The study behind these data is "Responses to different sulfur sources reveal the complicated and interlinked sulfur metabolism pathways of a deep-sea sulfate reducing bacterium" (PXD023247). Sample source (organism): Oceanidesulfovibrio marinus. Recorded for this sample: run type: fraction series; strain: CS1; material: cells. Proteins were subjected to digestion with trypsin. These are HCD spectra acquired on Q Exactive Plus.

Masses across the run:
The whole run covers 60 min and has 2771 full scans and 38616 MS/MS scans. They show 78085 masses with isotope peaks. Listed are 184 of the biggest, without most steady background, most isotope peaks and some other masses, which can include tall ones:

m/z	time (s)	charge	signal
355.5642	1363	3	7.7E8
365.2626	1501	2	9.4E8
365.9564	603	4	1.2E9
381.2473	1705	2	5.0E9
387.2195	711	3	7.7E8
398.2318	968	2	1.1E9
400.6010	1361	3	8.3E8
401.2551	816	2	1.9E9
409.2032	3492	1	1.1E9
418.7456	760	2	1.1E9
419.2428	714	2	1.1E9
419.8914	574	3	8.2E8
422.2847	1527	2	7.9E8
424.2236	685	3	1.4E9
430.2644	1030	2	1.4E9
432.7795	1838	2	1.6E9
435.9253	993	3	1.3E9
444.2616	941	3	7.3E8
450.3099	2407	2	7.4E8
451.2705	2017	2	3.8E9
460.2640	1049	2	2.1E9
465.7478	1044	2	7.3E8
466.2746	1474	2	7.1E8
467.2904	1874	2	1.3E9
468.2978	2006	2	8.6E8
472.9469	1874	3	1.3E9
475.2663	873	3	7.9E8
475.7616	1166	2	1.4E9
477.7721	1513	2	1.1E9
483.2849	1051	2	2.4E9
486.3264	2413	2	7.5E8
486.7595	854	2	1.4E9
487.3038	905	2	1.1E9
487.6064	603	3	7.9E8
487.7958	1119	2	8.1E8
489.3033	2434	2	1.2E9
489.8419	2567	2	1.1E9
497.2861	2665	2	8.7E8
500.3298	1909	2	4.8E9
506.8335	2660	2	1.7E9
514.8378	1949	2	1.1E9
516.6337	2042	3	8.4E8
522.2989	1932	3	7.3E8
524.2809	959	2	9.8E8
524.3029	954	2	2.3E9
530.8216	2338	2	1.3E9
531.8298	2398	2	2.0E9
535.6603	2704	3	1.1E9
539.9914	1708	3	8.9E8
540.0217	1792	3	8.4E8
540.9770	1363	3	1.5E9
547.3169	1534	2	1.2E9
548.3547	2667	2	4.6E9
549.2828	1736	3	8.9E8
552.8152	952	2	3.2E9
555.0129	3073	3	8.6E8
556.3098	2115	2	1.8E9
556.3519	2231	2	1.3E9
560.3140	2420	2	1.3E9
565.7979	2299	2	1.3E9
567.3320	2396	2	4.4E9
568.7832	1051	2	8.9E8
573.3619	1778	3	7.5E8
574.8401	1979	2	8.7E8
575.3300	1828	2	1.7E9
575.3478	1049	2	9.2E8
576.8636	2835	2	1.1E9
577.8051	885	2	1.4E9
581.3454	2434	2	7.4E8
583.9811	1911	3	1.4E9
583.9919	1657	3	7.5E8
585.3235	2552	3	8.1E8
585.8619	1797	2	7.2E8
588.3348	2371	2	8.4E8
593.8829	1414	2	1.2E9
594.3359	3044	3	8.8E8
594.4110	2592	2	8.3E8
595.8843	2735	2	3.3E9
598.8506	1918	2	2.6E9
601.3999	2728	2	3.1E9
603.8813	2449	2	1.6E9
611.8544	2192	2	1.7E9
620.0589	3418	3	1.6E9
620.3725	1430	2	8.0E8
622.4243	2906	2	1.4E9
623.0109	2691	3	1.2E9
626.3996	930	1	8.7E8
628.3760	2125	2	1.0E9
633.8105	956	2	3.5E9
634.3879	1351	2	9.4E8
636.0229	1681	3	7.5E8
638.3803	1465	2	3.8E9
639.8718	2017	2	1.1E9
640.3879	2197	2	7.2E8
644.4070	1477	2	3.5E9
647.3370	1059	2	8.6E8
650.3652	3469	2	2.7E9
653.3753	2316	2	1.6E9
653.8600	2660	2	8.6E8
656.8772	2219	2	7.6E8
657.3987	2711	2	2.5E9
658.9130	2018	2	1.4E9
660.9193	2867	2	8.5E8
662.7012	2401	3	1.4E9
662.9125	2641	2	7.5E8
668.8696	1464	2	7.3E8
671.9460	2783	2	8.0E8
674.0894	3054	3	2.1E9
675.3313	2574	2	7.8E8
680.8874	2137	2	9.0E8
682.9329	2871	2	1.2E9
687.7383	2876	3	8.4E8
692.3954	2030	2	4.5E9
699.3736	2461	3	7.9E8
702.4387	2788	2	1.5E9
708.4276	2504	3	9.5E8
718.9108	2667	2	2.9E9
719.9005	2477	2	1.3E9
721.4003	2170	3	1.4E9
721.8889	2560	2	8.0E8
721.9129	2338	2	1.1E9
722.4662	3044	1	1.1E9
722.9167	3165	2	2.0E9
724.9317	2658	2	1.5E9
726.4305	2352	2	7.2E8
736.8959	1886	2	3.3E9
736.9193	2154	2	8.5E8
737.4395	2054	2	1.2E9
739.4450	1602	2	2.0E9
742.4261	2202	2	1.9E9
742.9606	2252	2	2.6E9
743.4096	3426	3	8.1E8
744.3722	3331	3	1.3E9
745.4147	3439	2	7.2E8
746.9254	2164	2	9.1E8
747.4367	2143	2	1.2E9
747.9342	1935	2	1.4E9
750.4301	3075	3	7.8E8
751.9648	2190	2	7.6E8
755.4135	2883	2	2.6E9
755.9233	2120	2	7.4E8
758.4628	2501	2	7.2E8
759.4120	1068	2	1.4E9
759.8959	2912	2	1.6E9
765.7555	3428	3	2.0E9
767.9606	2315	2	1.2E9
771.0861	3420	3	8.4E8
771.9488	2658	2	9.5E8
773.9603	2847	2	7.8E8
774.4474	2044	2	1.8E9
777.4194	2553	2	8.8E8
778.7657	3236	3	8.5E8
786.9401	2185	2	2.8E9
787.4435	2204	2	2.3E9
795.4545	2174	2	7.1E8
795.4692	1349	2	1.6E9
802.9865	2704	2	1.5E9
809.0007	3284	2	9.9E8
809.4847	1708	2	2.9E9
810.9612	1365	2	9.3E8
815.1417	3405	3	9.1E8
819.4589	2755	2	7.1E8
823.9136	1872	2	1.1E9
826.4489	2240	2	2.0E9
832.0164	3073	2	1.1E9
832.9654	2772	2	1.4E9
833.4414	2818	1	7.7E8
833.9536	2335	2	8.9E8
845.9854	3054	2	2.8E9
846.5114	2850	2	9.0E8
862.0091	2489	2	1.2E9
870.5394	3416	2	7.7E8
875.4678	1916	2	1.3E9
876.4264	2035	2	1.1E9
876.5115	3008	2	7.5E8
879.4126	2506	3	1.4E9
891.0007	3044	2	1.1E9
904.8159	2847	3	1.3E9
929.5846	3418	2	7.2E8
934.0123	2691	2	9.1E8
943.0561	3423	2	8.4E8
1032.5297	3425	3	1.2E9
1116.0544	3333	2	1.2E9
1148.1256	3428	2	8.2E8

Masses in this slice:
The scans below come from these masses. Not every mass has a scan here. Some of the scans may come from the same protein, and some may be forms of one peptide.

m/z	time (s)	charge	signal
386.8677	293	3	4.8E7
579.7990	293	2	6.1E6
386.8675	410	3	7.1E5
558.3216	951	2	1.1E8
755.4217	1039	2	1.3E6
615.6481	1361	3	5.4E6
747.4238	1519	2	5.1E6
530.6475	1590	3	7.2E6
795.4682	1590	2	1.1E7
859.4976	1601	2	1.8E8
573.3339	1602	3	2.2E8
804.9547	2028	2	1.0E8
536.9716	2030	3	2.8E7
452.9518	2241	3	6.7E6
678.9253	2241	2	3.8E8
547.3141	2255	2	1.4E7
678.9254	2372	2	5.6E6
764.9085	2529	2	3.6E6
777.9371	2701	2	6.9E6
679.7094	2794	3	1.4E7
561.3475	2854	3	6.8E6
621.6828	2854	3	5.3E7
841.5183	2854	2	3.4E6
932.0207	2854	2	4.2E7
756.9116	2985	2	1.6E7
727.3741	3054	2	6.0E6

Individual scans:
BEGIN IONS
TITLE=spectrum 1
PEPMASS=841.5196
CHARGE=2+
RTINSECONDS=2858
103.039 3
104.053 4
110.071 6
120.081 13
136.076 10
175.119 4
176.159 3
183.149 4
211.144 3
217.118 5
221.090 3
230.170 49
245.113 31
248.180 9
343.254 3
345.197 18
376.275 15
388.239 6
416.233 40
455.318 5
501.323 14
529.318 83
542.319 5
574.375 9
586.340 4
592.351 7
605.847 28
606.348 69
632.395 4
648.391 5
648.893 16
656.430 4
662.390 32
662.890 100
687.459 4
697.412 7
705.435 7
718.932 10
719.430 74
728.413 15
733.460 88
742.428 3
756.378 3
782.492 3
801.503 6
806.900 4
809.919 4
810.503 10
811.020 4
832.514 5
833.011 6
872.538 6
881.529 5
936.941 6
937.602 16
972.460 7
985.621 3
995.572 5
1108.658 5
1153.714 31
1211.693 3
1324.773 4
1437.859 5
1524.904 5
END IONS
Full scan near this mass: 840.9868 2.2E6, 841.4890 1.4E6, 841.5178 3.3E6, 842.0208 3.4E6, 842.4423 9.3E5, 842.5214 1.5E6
Candidate: (+229.16)-DALPALANLK(+229.16)PT
Confidence: 0.99
Alternatives: none in contention
Assigned peaks: y2 217.12, y3 574.38, y4 687.46, y5 801.50, y6 872.54, y7 985.62, y9 1153.71, b1 345.20, b2 416.23, b3 529.32, b5 697.41, b7 881.53, b8 995.57, b9 1108.66, b10(2+) 733.46, a2 388.24, a3 501.32, parent-H2O(2+) 832.51, int ANLK(+229.16) 656.43, cleaved tag 230.17, parent-H2O(2+) M+1 833.01

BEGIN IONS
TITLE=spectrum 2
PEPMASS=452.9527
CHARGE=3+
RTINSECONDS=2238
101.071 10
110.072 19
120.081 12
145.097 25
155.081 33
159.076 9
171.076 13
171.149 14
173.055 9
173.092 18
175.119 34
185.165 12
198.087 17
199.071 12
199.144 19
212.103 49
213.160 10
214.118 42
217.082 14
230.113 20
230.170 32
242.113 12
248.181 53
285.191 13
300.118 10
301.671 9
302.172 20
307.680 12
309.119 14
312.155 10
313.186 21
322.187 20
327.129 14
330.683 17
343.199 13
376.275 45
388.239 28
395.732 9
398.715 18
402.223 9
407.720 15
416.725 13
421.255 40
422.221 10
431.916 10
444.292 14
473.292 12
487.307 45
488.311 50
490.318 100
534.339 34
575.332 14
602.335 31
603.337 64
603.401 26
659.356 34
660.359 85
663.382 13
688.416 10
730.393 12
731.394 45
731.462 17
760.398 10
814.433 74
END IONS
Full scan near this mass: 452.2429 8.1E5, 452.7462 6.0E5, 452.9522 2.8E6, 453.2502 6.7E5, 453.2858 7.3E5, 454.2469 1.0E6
Candidate: GGVVVLTGALNK(+229.16)
Confidence: 0.99
Alternatives: none in contention
Assigned peaks: y1 376.28, y2 490.32, y3 603.40, y5 731.46, b3 214.12, b4 313.19, a4 285.19, cleaved tag 230.17

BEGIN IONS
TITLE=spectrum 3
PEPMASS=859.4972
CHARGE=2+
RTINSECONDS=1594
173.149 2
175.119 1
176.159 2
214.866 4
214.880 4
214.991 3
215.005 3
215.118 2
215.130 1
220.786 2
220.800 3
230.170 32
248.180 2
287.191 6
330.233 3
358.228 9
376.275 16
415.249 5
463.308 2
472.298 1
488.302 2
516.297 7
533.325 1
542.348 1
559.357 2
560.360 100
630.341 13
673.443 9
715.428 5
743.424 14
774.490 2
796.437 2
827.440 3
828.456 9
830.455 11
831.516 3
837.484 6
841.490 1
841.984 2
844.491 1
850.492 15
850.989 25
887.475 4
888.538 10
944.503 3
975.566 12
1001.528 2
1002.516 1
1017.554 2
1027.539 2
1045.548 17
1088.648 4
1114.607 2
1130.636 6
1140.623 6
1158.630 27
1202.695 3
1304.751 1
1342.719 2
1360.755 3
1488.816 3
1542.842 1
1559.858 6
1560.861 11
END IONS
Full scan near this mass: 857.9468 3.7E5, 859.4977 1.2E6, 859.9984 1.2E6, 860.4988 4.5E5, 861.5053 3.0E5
Candidate: (+229.16)-GAGTNLSGGTIPSK(+229.16)
Confidence: 0.99
Alternatives: none in contention
Assigned peaks: y1 376.28, y2 463.31, y3 560.36, y4 673.44, y5 774.49, y6 831.52, y7 888.54, y8 975.57, y9 1088.65, y10 1202.70, y12 1360.76, b1 287.19, b2 358.23, b3 415.25, b4 516.30, b5 630.34, b6 743.42, b7 830.46, b8 887.48, b9 944.50, b10 1045.55, b11 1158.63, b13 1342.72, y3-H2O 542.35, b10-H2O 1027.54, b11-H2O 1140.62, a2 330.23, a4 488.30, a6 715.43, a10 1017.55, a11 1130.64, parent-H2O(2+) 850.49, parent-NH3(2+) 850.99, cleaved tag 230.17

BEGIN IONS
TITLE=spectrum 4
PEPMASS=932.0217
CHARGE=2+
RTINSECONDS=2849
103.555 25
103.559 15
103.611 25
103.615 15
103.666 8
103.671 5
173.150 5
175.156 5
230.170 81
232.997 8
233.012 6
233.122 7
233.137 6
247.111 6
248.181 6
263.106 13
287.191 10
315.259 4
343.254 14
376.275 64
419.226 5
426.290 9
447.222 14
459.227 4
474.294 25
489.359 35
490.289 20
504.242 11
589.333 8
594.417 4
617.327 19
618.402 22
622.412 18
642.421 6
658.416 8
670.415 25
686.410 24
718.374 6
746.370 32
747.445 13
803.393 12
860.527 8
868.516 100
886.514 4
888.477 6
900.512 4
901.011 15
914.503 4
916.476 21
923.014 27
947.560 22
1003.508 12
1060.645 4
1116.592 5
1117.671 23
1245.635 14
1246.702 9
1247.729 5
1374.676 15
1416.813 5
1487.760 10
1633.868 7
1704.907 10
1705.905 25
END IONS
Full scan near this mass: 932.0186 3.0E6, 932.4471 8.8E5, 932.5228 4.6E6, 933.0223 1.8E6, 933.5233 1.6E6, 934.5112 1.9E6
Candidate: (+229.16)-GC(+57.02)GLEGLSLEELK(+229.16)
Confidence: 0.99
Alternatives: none in contention
Assigned peaks: y1 376.28, y2 489.36, y3 618.40, y4 747.45, y5 860.53, y6 947.56, y7 1060.65, y8 1117.67, y9 1246.70, y11 1416.81, b1 287.19, b2 447.22, b3 504.24, b4 617.33, b5 746.37, b6 803.39, b7 916.48, b8 1003.51, b9 1116.59, b10 1245.64, b11 1374.68, b12 1487.76, a2 419.23, a4 589.33, a5 718.37, a7 888.48, parent-H2O(2+) 923.01, cleaved tag 230.17

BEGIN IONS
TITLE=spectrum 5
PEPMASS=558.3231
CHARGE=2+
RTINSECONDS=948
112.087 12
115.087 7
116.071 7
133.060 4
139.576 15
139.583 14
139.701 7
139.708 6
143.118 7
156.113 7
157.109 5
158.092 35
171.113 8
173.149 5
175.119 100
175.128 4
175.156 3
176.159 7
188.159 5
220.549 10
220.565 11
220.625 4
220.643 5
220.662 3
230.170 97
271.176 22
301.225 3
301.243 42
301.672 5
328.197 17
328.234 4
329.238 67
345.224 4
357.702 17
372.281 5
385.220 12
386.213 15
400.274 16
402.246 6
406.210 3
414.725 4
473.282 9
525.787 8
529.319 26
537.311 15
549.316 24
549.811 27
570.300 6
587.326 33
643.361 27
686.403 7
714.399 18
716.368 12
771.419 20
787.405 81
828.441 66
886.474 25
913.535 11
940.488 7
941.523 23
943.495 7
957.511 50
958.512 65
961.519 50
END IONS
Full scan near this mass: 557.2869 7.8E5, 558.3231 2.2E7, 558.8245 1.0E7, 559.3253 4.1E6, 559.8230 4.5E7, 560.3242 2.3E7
Candidate: (+229.16)-VAENAGGLR
Confidence: 0.99
Alternatives: none in contention
Assigned peaks: y1 175.12, y3 345.22, y4 402.25, y5 473.28, y6 587.33, y7 716.37, y8 787.41, b1 329.24, b2 400.27, b3 529.32, b4 643.36, b5 714.40, b6 771.42, b7 828.44, b8 941.52, y1-H2O 157.11, y1-NH3 158.09, y2-NH3 271.18, y3-NH3 328.20, y4-NH3 385.22, y6-NH3 570.30, a1 301.24, a2 372.28, a5 686.40, a8 913.54, parent-H2O(2+) 549.32, parent-NH3(2+) 549.81, int GL-CO 143.12, int GL 171.11, R-NH3 immonium 112.09, cleaved tag 230.17

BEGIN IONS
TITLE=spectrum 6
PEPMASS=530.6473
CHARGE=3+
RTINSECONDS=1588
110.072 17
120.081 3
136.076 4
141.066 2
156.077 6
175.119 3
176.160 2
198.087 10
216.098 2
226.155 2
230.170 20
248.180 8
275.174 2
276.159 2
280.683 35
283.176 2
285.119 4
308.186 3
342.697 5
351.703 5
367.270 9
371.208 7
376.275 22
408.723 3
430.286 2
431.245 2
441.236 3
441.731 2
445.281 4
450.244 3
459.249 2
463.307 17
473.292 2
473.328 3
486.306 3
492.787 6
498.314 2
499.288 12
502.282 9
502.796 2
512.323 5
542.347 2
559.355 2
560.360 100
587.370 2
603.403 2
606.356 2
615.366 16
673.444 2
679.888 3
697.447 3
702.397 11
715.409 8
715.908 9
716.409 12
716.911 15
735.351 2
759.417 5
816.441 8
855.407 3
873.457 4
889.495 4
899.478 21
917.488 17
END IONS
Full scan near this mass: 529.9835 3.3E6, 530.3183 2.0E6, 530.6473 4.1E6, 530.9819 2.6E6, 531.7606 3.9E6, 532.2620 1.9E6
Relative to scan 3, the neutral mass is about 128.06 Da lighter. The peaks in common include that scan's y1, y2, y3 and y4. Shifted by that mass: scan 3's b5 to 502.28 (b3 here), b6 to 615.37 (b4 here), b7 to 702.40 (b5 here), b8 to 759.42 (b6 here), b9 to 816.44 (b7 here).
Candidate: (+229.16)-GTNLSGGTIPSK(+229.16)
Confidence: 0.99
Alternatives: none in contention
Assigned peaks: y1 376.28, y2 463.31, y3 560.36, y3(2+) 280.68, y4 673.44, b3 502.28, b4 615.37, b5 702.40, b6 759.42, b7 816.44, b8 917.49, y3-H2O 542.35, b8-H2O 899.48, a4 587.37, a8 889.50, int TN-H2O 198.09, int TN 216.10, cleaved tag 230.17

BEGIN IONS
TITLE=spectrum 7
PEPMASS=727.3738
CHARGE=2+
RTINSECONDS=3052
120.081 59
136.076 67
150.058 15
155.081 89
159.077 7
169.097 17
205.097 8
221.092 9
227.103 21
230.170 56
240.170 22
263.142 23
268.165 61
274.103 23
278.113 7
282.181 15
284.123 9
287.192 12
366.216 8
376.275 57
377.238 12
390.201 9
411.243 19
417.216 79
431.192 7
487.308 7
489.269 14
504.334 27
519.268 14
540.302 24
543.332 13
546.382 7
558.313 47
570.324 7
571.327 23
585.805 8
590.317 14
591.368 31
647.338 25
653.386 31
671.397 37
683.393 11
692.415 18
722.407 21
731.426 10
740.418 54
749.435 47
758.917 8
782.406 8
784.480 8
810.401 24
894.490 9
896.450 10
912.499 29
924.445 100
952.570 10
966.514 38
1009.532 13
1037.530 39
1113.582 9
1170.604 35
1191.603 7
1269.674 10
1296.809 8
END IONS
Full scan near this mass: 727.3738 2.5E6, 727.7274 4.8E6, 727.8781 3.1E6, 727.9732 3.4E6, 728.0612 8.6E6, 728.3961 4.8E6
Candidate: (+229.16)-C(+57.02)VTGYNLPGLM
Confidence: 0.99
Alternatives: none in contention
Assigned peaks: y1 150.06, y2 263.14, y4 417.22, b1 390.20, b2 489.27, b3 590.32, b4 647.34, b5 810.40, b6 924.45, b7 1037.53, b9 1191.60, a5 782.41, a6 896.45, a7 1009.53, int LPG 268.17, Y immonium 136.08, cleaved tag 230.17

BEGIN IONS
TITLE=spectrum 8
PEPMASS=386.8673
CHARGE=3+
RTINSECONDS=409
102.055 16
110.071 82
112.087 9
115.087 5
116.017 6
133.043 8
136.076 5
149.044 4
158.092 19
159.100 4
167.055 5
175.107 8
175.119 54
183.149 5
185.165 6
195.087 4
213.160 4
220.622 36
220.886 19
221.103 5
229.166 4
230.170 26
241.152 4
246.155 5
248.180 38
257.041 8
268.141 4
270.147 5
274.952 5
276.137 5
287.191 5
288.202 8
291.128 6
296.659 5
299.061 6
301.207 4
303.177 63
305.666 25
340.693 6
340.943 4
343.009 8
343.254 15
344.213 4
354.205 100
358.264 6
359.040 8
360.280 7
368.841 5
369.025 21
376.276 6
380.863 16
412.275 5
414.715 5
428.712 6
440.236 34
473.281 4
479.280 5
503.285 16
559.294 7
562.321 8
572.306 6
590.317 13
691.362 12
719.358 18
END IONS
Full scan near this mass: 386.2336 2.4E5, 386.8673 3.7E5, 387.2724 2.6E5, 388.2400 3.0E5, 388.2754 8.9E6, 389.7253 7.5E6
Candidate: (+229.16)-IC(+57.02)SEHGAR
Confidence: 0.99
Alternatives: none in contention
Assigned peaks: y1 175.12, y2 246.16, y3 303.18, y4 440.24, y4(2+) 220.62, b1 343.25, b2 503.29, b3 590.32, b4 719.36, b5(2+) 428.71, y1-NH3 158.09, y5-H2O(2+) 276.14, b3-H2O 572.31, a3 562.32, a4 691.36, parent-H2O(3+) 380.86, int HG 195.09, E immonium 102.06, H immonium 110.07, R-NH3 immonium 112.09, C(cam) immonium 133.04, cleaved tag 230.17

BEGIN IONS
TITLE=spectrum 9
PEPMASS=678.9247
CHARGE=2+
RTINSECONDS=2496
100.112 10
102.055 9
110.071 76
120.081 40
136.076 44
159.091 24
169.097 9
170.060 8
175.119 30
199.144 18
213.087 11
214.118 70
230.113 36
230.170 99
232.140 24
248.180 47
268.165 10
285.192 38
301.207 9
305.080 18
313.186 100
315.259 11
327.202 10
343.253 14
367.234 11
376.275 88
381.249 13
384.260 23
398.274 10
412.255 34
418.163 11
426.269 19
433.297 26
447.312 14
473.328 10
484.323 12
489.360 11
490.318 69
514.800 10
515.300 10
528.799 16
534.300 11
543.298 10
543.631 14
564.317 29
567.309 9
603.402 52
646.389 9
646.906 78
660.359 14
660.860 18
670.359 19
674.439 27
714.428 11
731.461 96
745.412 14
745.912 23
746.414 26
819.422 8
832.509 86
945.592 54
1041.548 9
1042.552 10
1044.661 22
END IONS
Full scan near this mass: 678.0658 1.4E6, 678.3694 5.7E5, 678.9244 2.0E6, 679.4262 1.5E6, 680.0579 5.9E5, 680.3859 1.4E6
The same neutral mass as scan 2, in a different charge state, but 4 min later. Recurring here: that scan's b3, b4, y1, y2, y3 and y5.
Candidate: GGVVVLTGALNK(+229.16)
Confidence: 0.99
Alternatives: none in contention
Assigned peaks: y1 376.28, y2 490.32, y3 603.40, y4 674.44, y5 731.46, y6 832.51, y7 945.59, y8 1044.66, b3 214.12, b4 313.19, b5 412.26, y5-NH3 714.43, a4 285.19, a5 384.26, int TGA 230.11, cleaved tag 230.17

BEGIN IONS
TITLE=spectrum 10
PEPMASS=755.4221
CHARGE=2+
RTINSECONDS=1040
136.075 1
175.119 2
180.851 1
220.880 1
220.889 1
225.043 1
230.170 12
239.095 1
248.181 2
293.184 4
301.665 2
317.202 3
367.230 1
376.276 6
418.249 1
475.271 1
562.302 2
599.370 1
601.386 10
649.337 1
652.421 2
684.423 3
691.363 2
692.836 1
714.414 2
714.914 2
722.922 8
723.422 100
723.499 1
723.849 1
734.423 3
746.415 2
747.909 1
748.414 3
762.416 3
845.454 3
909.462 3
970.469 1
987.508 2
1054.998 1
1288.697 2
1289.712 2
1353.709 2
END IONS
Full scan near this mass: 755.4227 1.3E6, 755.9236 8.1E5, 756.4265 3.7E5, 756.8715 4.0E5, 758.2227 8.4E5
Candidate: (+229.16)-STGSSIM(+15.99)PQK(+229.16)
Confidence: 0.99
Alternatives: none in contention
Assigned peaks: y1 376.28, y3 601.39, b1 317.20, b2 418.25, b3 475.27, b4 562.30, b5 649.34, b6 762.42, b7 909.46, y4-CH4SO 684.42, b7-CH4SO 845.45, a6 734.42, parent-CH4SO(2+) 723.42, parent-H2O(2+) 746.42, cleaved tag 230.17

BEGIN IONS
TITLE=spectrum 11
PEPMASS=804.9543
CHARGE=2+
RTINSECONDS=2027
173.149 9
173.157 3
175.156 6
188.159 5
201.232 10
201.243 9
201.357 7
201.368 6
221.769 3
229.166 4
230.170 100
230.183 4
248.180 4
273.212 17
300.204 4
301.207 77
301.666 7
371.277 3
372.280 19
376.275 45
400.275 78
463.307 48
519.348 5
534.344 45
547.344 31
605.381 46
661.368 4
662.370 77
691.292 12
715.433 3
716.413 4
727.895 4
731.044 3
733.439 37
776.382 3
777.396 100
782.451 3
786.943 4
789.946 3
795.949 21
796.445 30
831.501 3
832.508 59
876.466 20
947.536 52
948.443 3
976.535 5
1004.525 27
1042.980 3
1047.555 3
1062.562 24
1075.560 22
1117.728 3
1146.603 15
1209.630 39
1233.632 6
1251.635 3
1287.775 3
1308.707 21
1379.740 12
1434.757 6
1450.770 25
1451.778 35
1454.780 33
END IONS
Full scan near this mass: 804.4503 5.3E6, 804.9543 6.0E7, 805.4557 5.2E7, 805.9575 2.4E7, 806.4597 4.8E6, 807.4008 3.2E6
Candidate: (+229.16)-AVFDDVQAASK(+229.16)
Confidence: 0.99
Alternatives: none in contention
Assigned peaks: y1 376.28, y2 463.31, y3 534.34, y4 605.38, y5 733.44, y6 832.51, y7 947.54, y8 1062.56, y9 1209.63, y10 1308.71, b1 301.21, b2 400.28, b3 547.34, b4 662.37, b5 777.40, b6 876.47, b7 1004.53, b8 1075.56, b9 1146.60, b10 1233.63, y5-H2O 715.43, y5-NH3 716.41, a1 273.21, a2 372.28, a3 519.35, a7 976.54, parent-H2O(2+) 795.95, parent-NH3(2+) 796.45, cleaved tag 230.17

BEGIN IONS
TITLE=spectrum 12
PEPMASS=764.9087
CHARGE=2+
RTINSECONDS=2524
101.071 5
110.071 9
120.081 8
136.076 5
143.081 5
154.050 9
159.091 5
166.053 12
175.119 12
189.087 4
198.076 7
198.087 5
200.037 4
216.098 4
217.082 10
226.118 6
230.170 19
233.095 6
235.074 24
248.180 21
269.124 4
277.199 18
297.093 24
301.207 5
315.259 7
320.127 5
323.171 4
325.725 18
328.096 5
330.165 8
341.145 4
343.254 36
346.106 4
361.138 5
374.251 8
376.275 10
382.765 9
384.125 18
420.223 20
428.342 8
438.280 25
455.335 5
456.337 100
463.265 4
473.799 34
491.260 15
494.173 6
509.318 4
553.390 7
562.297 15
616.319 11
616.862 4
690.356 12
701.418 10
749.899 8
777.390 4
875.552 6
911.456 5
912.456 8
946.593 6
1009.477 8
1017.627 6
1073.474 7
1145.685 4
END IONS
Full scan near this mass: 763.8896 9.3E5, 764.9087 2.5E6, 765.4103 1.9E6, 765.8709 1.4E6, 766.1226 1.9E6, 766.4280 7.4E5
Candidate: (+229.16)-LIPPPQAAQSMM(+15.99)
Confidence: 0.60
Alternatives: (+229.16)-LIPPPQAAQSM(+15.99)M (0.35)
The site of the modification is ambiguous.
Assigned peaks for the first candidate: y1 166.05, y2 297.09, y3 384.13, y10 1073.47, b1 343.25, b2 456.34, b3 553.39, b6 875.55, b7 946.59, b8 1017.63, b9 1145.69, y2-CH4SO 233.10, y3-CH4SO 320.13, y4-H2O 494.17, y10-CH4SO 1009.48, a1 315.26, a2 428.34, int PPQ 323.17, int PPPQ 420.22, int PPPQA 491.26, int PPPQAA 562.30, Q immonium 101.07, cleaved tag 230.17

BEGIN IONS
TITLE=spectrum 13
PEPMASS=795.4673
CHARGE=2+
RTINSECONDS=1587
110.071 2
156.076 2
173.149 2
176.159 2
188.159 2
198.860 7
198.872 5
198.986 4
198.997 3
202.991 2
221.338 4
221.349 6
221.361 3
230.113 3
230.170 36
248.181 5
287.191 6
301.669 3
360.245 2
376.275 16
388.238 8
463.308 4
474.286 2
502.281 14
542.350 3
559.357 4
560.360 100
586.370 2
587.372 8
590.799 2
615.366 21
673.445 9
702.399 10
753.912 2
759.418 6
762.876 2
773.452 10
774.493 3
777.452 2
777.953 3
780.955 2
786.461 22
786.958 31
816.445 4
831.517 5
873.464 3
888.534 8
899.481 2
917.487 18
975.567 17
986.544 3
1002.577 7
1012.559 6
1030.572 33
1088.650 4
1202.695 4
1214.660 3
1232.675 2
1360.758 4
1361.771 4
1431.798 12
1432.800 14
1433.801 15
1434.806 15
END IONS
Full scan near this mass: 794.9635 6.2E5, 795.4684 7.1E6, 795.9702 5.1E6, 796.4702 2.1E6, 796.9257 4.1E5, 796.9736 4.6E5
Same neutral mass as scan 6, in a different charge state and at about the same time. The peaks in common include scan 6's b5, b6, b7, b8, y1, y2, y3 and y4.
Candidate: (+229.16)-GTNLSGGTIPSK(+229.16)
Confidence: 0.99
Alternatives: none in contention
Assigned peaks: y1 376.28, y2 463.31, y3 560.36, y4 673.45, y5 774.49, y6 831.52, y7 888.53, y8 975.57, y9 1088.65, y10 1202.70, b1 287.19, b2 388.24, b3 502.28, b4 615.37, b5 702.40, b6 759.42, b7 816.45, b8 917.49, b9 1030.57, b11 1214.66, y3-H2O 542.35, b8-H2O 899.48, b9-H2O 1012.56, a2 360.25, a3 474.29, a4 587.37, a9 1002.58, parent-H2O(2+) 786.46, parent-NH3(2+) 786.96, cleaved tag 230.17

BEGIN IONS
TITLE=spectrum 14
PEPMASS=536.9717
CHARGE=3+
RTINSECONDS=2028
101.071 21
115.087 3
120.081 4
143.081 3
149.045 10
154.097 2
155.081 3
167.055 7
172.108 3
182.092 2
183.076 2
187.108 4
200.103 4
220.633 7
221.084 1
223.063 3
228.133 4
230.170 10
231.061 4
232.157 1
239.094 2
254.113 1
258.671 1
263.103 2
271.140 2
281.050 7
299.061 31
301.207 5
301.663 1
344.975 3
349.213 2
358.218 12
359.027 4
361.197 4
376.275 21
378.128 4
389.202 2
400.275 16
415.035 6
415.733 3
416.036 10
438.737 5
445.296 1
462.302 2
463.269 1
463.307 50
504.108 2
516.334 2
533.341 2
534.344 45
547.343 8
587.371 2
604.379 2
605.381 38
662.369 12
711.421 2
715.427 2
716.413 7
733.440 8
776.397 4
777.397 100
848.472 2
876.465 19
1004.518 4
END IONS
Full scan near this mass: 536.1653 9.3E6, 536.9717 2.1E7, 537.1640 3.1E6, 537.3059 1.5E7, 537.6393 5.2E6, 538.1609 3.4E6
Same neutral mass as scan 11, at another charge and at about the same time. Recurring here: scan 11's b5, b6, b7, y1, y2, y3, y4 and y5.
Candidate: (+229.16)-AVFDDVQAASK(+229.16)
Confidence: 0.99
Alternatives: none in contention
Assigned peaks: y1 376.28, y2 463.31, y2(2+) 232.16, y3 534.34, y4 605.38, y5 733.44, b1 301.21, b2 400.28, b3 547.34, b4 662.37, b5 777.40, b6 876.47, b7 1004.52, y2-H2O 445.30, y3-H2O 516.33, y3-H2O(2+) 258.67, y4-H2O 587.37, y5-H2O 715.43, y5-NH3 716.41, y5-H2O(2+) 358.22, a6 848.47, int AA-CO 115.09, int AA 143.08, int QA-CO 172.11, int QA 200.10, int VQ 228.13, int DD 231.06, int FD 263.10, int QAA 271.14, int FDD 378.13, Q immonium 101.07, F immonium 120.08, cleaved tag 230.17

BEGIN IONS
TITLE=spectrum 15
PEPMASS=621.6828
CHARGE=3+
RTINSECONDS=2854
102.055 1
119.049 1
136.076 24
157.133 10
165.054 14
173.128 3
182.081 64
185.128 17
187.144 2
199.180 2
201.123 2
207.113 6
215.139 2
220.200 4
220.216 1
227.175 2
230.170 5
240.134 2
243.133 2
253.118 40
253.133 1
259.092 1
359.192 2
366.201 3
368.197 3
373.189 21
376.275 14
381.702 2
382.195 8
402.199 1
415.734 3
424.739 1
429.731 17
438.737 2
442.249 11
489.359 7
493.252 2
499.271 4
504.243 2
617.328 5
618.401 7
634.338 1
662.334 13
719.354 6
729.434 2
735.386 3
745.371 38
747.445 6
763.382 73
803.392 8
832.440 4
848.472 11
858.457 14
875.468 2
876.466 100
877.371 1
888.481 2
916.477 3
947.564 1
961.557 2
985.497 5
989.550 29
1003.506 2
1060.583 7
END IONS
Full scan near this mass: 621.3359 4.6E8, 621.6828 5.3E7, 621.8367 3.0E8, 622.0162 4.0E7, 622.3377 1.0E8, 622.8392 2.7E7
Same neutral mass as scan 4, at another charge and at about the same time. Shared peaks include scan 4's b6, b7, b8, y1, y2, y3, y4 and y6.
Candidate: (+229.16)-GC(+57.02)GLEGLSLEELK(+229.16)
Confidence: 0.90
Alternatives: none in contention
Assigned peaks: y1 376.28, y2 489.36, y3 618.40, y4 747.45, y6 947.56, b3 504.24, b4 617.33, b6 803.39, b7 916.48, b8 1003.51, y4-H2O 729.43, b8-H2O 985.50, a7 888.48, E immonium 102.06, cleaved tag 230.17

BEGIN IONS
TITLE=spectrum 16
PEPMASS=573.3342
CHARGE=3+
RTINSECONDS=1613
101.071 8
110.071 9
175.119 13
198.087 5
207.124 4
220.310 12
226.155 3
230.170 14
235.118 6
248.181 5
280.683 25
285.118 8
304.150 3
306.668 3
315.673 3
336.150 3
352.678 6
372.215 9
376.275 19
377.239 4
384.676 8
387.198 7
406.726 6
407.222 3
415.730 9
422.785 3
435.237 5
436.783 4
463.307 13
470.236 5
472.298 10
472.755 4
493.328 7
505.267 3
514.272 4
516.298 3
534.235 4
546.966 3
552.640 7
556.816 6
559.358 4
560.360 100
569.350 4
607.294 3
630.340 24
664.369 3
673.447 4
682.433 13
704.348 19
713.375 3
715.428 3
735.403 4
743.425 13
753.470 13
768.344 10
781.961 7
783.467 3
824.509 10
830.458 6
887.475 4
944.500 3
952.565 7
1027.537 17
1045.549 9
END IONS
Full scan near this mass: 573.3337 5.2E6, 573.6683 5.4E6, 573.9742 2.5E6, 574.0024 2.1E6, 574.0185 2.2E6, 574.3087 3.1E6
Same neutral mass as scan 3, in a different charge state and at about the same time. Shared peaks include scan 3's b7, b8, b9, b10, y1, y2, y3 and y4.
Candidate: (+229.16)-GAGTNLSGGTIPSK(+229.16)
Confidence: 0.99
Alternatives: none in contention
Assigned peaks: y1 376.28, y2 463.31, y3 560.36, y3(2+) 280.68, y4 673.45, b4 516.30, b5 630.34, b6 743.43, b7 830.46, b8 887.48, b9 944.50, b10 1045.55, b10-H2O 1027.54, a6 715.43, cleaved tag 230.17

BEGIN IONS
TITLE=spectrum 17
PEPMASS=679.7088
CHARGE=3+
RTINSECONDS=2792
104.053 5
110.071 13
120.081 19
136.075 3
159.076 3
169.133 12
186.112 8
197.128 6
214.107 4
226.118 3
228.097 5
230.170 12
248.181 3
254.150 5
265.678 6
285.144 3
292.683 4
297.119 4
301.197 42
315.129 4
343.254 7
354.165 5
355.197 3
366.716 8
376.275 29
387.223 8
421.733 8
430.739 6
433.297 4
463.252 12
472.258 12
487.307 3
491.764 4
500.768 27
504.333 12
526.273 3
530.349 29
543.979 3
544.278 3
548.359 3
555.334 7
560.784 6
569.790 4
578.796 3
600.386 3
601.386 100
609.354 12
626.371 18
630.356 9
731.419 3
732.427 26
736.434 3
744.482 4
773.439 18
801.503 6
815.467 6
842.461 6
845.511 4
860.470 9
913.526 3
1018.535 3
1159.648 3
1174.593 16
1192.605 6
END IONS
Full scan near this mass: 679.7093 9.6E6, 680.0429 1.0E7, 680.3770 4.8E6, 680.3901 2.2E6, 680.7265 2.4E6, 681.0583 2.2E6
Candidate: (+229.16)-LPDAFSTGSSIMPQK(+229.16)
Confidence: 0.99
Alternatives: none in contention
Assigned peaks: y1 376.28, y2 504.33, y3 601.39, y3(2+) 301.20, y4 732.43, y4(2+) 366.72, y5 845.51, b1 343.25, b3 555.33, b4 626.37, b5 773.44, b6 860.47, b8 1018.54, b10 1192.61, y2-NH3 487.31, y3-NH3(2+) 292.68, b6-H2O 842.46, b10-H2O 1174.59, int TG 159.08, int PQ 226.12, M immonium 104.05, F immonium 120.08, cleaved tag 230.17

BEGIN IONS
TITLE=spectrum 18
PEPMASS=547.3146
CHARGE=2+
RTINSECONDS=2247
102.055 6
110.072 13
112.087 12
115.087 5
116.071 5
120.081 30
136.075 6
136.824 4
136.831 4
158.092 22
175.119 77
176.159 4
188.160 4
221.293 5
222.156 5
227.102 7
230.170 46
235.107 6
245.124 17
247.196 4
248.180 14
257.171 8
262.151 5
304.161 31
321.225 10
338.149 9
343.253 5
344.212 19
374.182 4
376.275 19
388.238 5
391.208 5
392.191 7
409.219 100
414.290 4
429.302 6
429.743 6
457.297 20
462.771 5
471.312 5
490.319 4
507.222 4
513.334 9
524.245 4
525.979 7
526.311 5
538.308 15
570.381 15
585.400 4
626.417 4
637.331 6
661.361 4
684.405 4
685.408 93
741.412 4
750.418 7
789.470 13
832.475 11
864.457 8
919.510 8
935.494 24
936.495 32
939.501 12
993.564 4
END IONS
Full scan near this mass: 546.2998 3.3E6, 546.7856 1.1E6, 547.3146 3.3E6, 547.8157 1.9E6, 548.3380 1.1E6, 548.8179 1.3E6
Candidate: (+229.16)-NLLDFSR
Confidence: 0.99
Alternatives: none in contention
Assigned peaks: y1 175.12, y2 262.15, y3 409.22, y4 524.25, y5 637.33, y6 750.42, b1 344.21, b2 457.30, b3 570.38, b4 685.41, b5 832.48, b6 919.51, y1-NH3 158.09, y2-NH3 245.12, y3-H2O 391.21, y3-NH3 392.19, y4-NH3 507.22, a2 429.30, parent-H2O(2+) 538.31, int FS 235.11, R-NH3 immonium 112.09, F immonium 120.08, cleaved tag 230.17

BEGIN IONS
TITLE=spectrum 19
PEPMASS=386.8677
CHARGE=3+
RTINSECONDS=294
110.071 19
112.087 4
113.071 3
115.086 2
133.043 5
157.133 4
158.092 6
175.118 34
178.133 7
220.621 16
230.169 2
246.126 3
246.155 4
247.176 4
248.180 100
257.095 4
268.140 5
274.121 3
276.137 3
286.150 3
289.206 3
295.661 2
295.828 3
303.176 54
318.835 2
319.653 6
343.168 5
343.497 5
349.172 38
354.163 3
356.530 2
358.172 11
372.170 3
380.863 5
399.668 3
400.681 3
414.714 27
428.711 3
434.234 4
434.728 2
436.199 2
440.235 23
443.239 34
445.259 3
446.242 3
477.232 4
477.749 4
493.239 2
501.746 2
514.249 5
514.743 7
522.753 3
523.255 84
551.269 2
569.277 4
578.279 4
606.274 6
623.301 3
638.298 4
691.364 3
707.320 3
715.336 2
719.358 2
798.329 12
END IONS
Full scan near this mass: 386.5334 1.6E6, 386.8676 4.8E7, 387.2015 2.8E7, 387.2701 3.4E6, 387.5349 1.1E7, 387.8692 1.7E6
Same precursor as scan 8, but 2 min earlier. Shared peaks include that scan's b4, b5(2+), y1, y2, y3, y4 and y4(2+).
Candidate: (+229.16)-IC(+57.02)SEHGAR
Confidence: 0.99
Alternatives: none in contention
Assigned peaks: y1 175.12, y2 246.16, y3 303.18, y4 440.24, y4(2+) 220.62, y5 569.28, b4 719.36, b5(2+) 428.71, y1-NH3 158.09, y3-NH3 286.15, y5-H2O 551.27, y5-H2O(2+) 276.14, y6-H2O 638.30, y6-H2O(2+) 319.65, y7-H2O 798.33, y7-H2O(2+) 399.67, a4 691.36, parent-H2O(3+) 380.86, H immonium 110.07, R-NH3 immonium 112.09, C(cam) immonium 133.04, cleaved tag 230.17

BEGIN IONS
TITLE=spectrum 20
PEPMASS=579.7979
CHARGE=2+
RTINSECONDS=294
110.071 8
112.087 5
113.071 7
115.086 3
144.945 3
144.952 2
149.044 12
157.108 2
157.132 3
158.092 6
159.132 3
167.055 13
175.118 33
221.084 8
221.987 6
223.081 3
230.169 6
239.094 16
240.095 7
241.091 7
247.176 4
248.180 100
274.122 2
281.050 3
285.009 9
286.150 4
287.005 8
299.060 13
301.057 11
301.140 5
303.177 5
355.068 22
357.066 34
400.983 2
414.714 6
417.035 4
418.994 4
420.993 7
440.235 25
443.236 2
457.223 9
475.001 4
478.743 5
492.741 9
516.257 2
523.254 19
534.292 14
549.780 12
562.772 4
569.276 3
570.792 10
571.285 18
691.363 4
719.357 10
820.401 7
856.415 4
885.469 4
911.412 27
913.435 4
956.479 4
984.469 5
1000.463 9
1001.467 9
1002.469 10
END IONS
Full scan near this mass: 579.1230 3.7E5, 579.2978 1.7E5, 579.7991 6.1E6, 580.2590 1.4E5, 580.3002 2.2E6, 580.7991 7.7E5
Same neutral mass as scan 19, in a different charge state and at about the same time. Shared peaks include scan 19's b4, y1, y3, y4 and y5.
Candidate: (+229.16)-IC(+57.02)SEHGAR
Confidence: 0.98
Alternatives: none in contention
Assigned peaks: y1 175.12, y3 303.18, y4 440.24, y5 569.28, b4 719.36, b5 856.42, b6 913.44, b6(2+) 457.22, b7 984.47, b7(2+) 492.74, y1-H2O 157.11, y1-NH3 158.09, y3-NH3 286.15, a4 691.36, a7 956.48, parent-H2O(2+) 570.79, parent-NH3(2+) 571.29, H immonium 110.07, R-NH3 immonium 112.09, cleaved tag 230.17

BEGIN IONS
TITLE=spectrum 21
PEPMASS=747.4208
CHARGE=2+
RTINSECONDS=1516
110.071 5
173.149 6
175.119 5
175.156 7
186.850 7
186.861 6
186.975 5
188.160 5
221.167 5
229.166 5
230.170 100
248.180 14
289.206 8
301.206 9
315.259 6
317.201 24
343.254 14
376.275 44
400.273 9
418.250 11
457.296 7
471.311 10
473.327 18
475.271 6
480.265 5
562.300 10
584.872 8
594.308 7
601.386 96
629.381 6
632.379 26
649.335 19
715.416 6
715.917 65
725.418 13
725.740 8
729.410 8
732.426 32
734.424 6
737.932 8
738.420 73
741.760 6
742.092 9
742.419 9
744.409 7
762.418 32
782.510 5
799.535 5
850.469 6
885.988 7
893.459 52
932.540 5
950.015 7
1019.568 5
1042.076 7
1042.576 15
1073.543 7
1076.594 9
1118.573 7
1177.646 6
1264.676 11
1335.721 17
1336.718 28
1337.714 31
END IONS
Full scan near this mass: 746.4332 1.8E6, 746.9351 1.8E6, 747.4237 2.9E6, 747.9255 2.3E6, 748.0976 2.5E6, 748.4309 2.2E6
Relative to scan 10, the neutral mass is about 16.00 Da lighter. Recurring here: scan 10's b1, b2, b3, b4, b5, b6, y1 and y3. Moved by the same mass: that scan's b7 to 893.46.
Candidate: (+229.16)-STGSSIMPQK(+229.16)
Confidence: 0.90
Alternatives: none in contention
Assigned peaks: y1 376.28, y3 601.39, y4 732.43, y6 932.54, y7 1019.57, y8 1076.59, y9 1177.65, b1 317.20, b2 418.25, b3 475.27, b4 562.30, b5 649.34, b6 762.42, b7 893.46, b9 1118.57, b6-H2O 744.41, a1 289.21, a6 734.42, parent-H2O(2+) 738.42, cleaved tag 230.17

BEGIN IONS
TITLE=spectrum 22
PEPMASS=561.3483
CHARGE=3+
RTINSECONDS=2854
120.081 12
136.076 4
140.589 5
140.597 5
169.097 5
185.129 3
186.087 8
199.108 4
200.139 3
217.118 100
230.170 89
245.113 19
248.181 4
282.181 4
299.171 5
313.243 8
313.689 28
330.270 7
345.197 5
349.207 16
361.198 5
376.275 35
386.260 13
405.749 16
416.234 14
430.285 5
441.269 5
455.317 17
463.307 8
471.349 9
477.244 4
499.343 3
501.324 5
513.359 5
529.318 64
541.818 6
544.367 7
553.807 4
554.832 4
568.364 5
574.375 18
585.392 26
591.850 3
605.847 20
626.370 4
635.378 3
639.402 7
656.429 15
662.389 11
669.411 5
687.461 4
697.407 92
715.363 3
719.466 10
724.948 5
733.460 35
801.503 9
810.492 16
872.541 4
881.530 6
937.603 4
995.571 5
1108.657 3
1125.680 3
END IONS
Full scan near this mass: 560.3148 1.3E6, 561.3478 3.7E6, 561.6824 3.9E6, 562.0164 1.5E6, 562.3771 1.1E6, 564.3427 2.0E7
Same neutral mass as scan 1, at another charge and at about the same time. Recurring here: that scan's b8, b9, b10(2+), y2, y3, y4, y5 and y6.
Candidate: (+229.16)-DALPALANLK(+229.16)PT
Confidence: 0.99
Alternatives: none in contention
Assigned peaks: y2 217.12, y3 574.38, y4 687.46, y5 801.50, y6 872.54, b1 345.20, b2 416.23, b3 529.32, b4 626.37, b5 697.41, b6 810.49, b7 881.53, b8 995.57, b9 1108.66, b10(2+) 733.46, y2-H2O 199.11, b10-NH3(2+) 724.95, a3 501.32, a5 669.41, int PA 169.10, int AL 185.13, int AN 186.09, int ALP 282.18, int LAN 299.17, int K(+229.16)P 455.32, int LK(+229.16) 471.35, int NLK(+229.16) 585.39, int ANLK(+229.16) 656.43, cleaved tag 230.17

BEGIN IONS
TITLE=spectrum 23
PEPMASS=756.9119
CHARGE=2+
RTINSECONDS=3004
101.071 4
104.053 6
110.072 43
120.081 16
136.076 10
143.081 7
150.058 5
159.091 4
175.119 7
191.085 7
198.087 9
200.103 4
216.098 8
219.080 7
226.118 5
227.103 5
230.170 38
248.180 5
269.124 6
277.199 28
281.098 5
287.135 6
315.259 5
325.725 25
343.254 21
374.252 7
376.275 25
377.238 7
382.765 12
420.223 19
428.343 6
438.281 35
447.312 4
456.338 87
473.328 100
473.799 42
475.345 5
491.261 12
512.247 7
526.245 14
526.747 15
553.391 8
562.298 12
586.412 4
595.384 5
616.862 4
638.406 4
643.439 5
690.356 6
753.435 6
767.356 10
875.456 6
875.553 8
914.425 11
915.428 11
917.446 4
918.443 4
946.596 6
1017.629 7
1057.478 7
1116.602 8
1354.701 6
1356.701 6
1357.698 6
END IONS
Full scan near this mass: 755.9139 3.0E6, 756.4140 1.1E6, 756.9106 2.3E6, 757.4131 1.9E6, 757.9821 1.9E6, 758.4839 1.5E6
Candidate: (+229.16)-LIPPPQAAQSMM
Confidence: 0.99
Alternatives: none in contention
Assigned peaks: y1 150.06, y2 281.10, y10 1057.48, b1 343.25, b2 456.34, b3 553.39, b6 875.55, b7 946.60, b8 1017.63, a1 315.26, a2 428.34, int AQS-H2O 269.12, int AQS 287.14, int PPPQ 420.22, int PPPQA 491.26, int PPPQAA 562.30, Q immonium 101.07, M immonium 104.05, cleaved tag 230.17

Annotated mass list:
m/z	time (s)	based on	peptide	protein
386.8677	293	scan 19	(+229.16)-IC(+57.02)SEHGAR	FAD-binding protein (A0A6P1ZFW2)
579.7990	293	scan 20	(+229.16)-IC(+57.02)SEHGAR	FAD-binding protein (A0A6P1ZFW2)
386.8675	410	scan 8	(+229.16)-IC(+57.02)SEHGAR	FAD-binding protein (A0A6P1ZFW2)
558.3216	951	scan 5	(+229.16)-VAENAGGLR	FAD-binding protein (A0A6P1ZFW2)
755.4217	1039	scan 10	(+229.16)-STGSSIM(+15.99)PQK(+229.16)	argH
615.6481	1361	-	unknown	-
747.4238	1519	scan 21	(+229.16)-STGSSIMPQK(+229.16)	argH
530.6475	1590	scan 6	(+229.16)-GTNLSGGTIPSK(+229.16)	FAD-binding protein (A0A6P1ZFW2)
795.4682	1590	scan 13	(+229.16)-GTNLSGGTIPSK(+229.16)	FAD-binding protein (A0A6P1ZFW2)
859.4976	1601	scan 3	(+229.16)-GAGTNLSGGTIPSK(+229.16)	FAD-binding protein (A0A6P1ZFW2)
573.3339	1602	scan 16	(+229.16)-GAGTNLSGGTIPSK(+229.16)	FAD-binding protein (A0A6P1ZFW2)
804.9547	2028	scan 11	(+229.16)-AVFDDVQAASK(+229.16)	FAD-binding protein (A0A6P1ZFW2)
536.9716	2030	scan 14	(+229.16)-AVFDDVQAASK(+229.16)	FAD-binding protein (A0A6P1ZFW2)
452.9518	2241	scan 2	GGVVVLTGALNK(+229.16)	FAD-binding protein (A0A6P1ZFW2)
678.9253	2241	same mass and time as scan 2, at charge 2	GGVVVLTGALNK(+229.16)	FAD-binding protein (A0A6P1ZFW2)
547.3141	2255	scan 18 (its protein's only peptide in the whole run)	(+229.16)-NLLDFSR	histidine kinase (A0A6P1ZEA3) (rests on one peptide)
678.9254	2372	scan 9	GGVVVLTGALNK(+229.16)	FAD-binding protein (A0A6P1ZFW2)
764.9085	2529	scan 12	(+229.16)-LIPPPQAAQSMM(+15.99) (site uncertain)	FAD-binding protein (A0A6P1ZFW2)
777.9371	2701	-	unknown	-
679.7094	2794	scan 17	(+229.16)-LPDAFSTGSSIMPQK(+229.16)	argH
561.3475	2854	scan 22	(+229.16)-DALPALANLK(+229.16)PT	FAD-binding protein (A0A6P1ZFW2)
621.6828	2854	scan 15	(+229.16)-GC(+57.02)GLEGLSLEELK(+229.16)	argH
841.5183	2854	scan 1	(+229.16)-DALPALANLK(+229.16)PT	FAD-binding protein (A0A6P1ZFW2)
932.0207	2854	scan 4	(+229.16)-GC(+57.02)GLEGLSLEELK(+229.16)	argH
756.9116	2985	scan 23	(+229.16)-LIPPPQAAQSMM	FAD-binding protein (A0A6P1ZFW2)
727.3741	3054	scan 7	(+229.16)-C(+57.02)VTGYNLPGLM	FAD-binding protein (A0A6P1ZFW2)

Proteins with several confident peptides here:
- Scans 1, 2, 3, 5, 6, 7, 8, 9, 11, 12, 13, 14, 16, 19, 20, 22 and 23: 9 peptides of FAD-binding protein (DQK91_10490, A0A6P1ZFW2). These scans cover residues 71-96, 145-153, 186-196, 213-235, 298-305 and 325-336 of its 463 residues.
- Scans 4, 10, 15, 17 and 21: 3 peptides of Argininosuccinate lyase (argH, A0ABX6NEH3). These scans cover residues 273-287 and 403-415 of its 464 residues.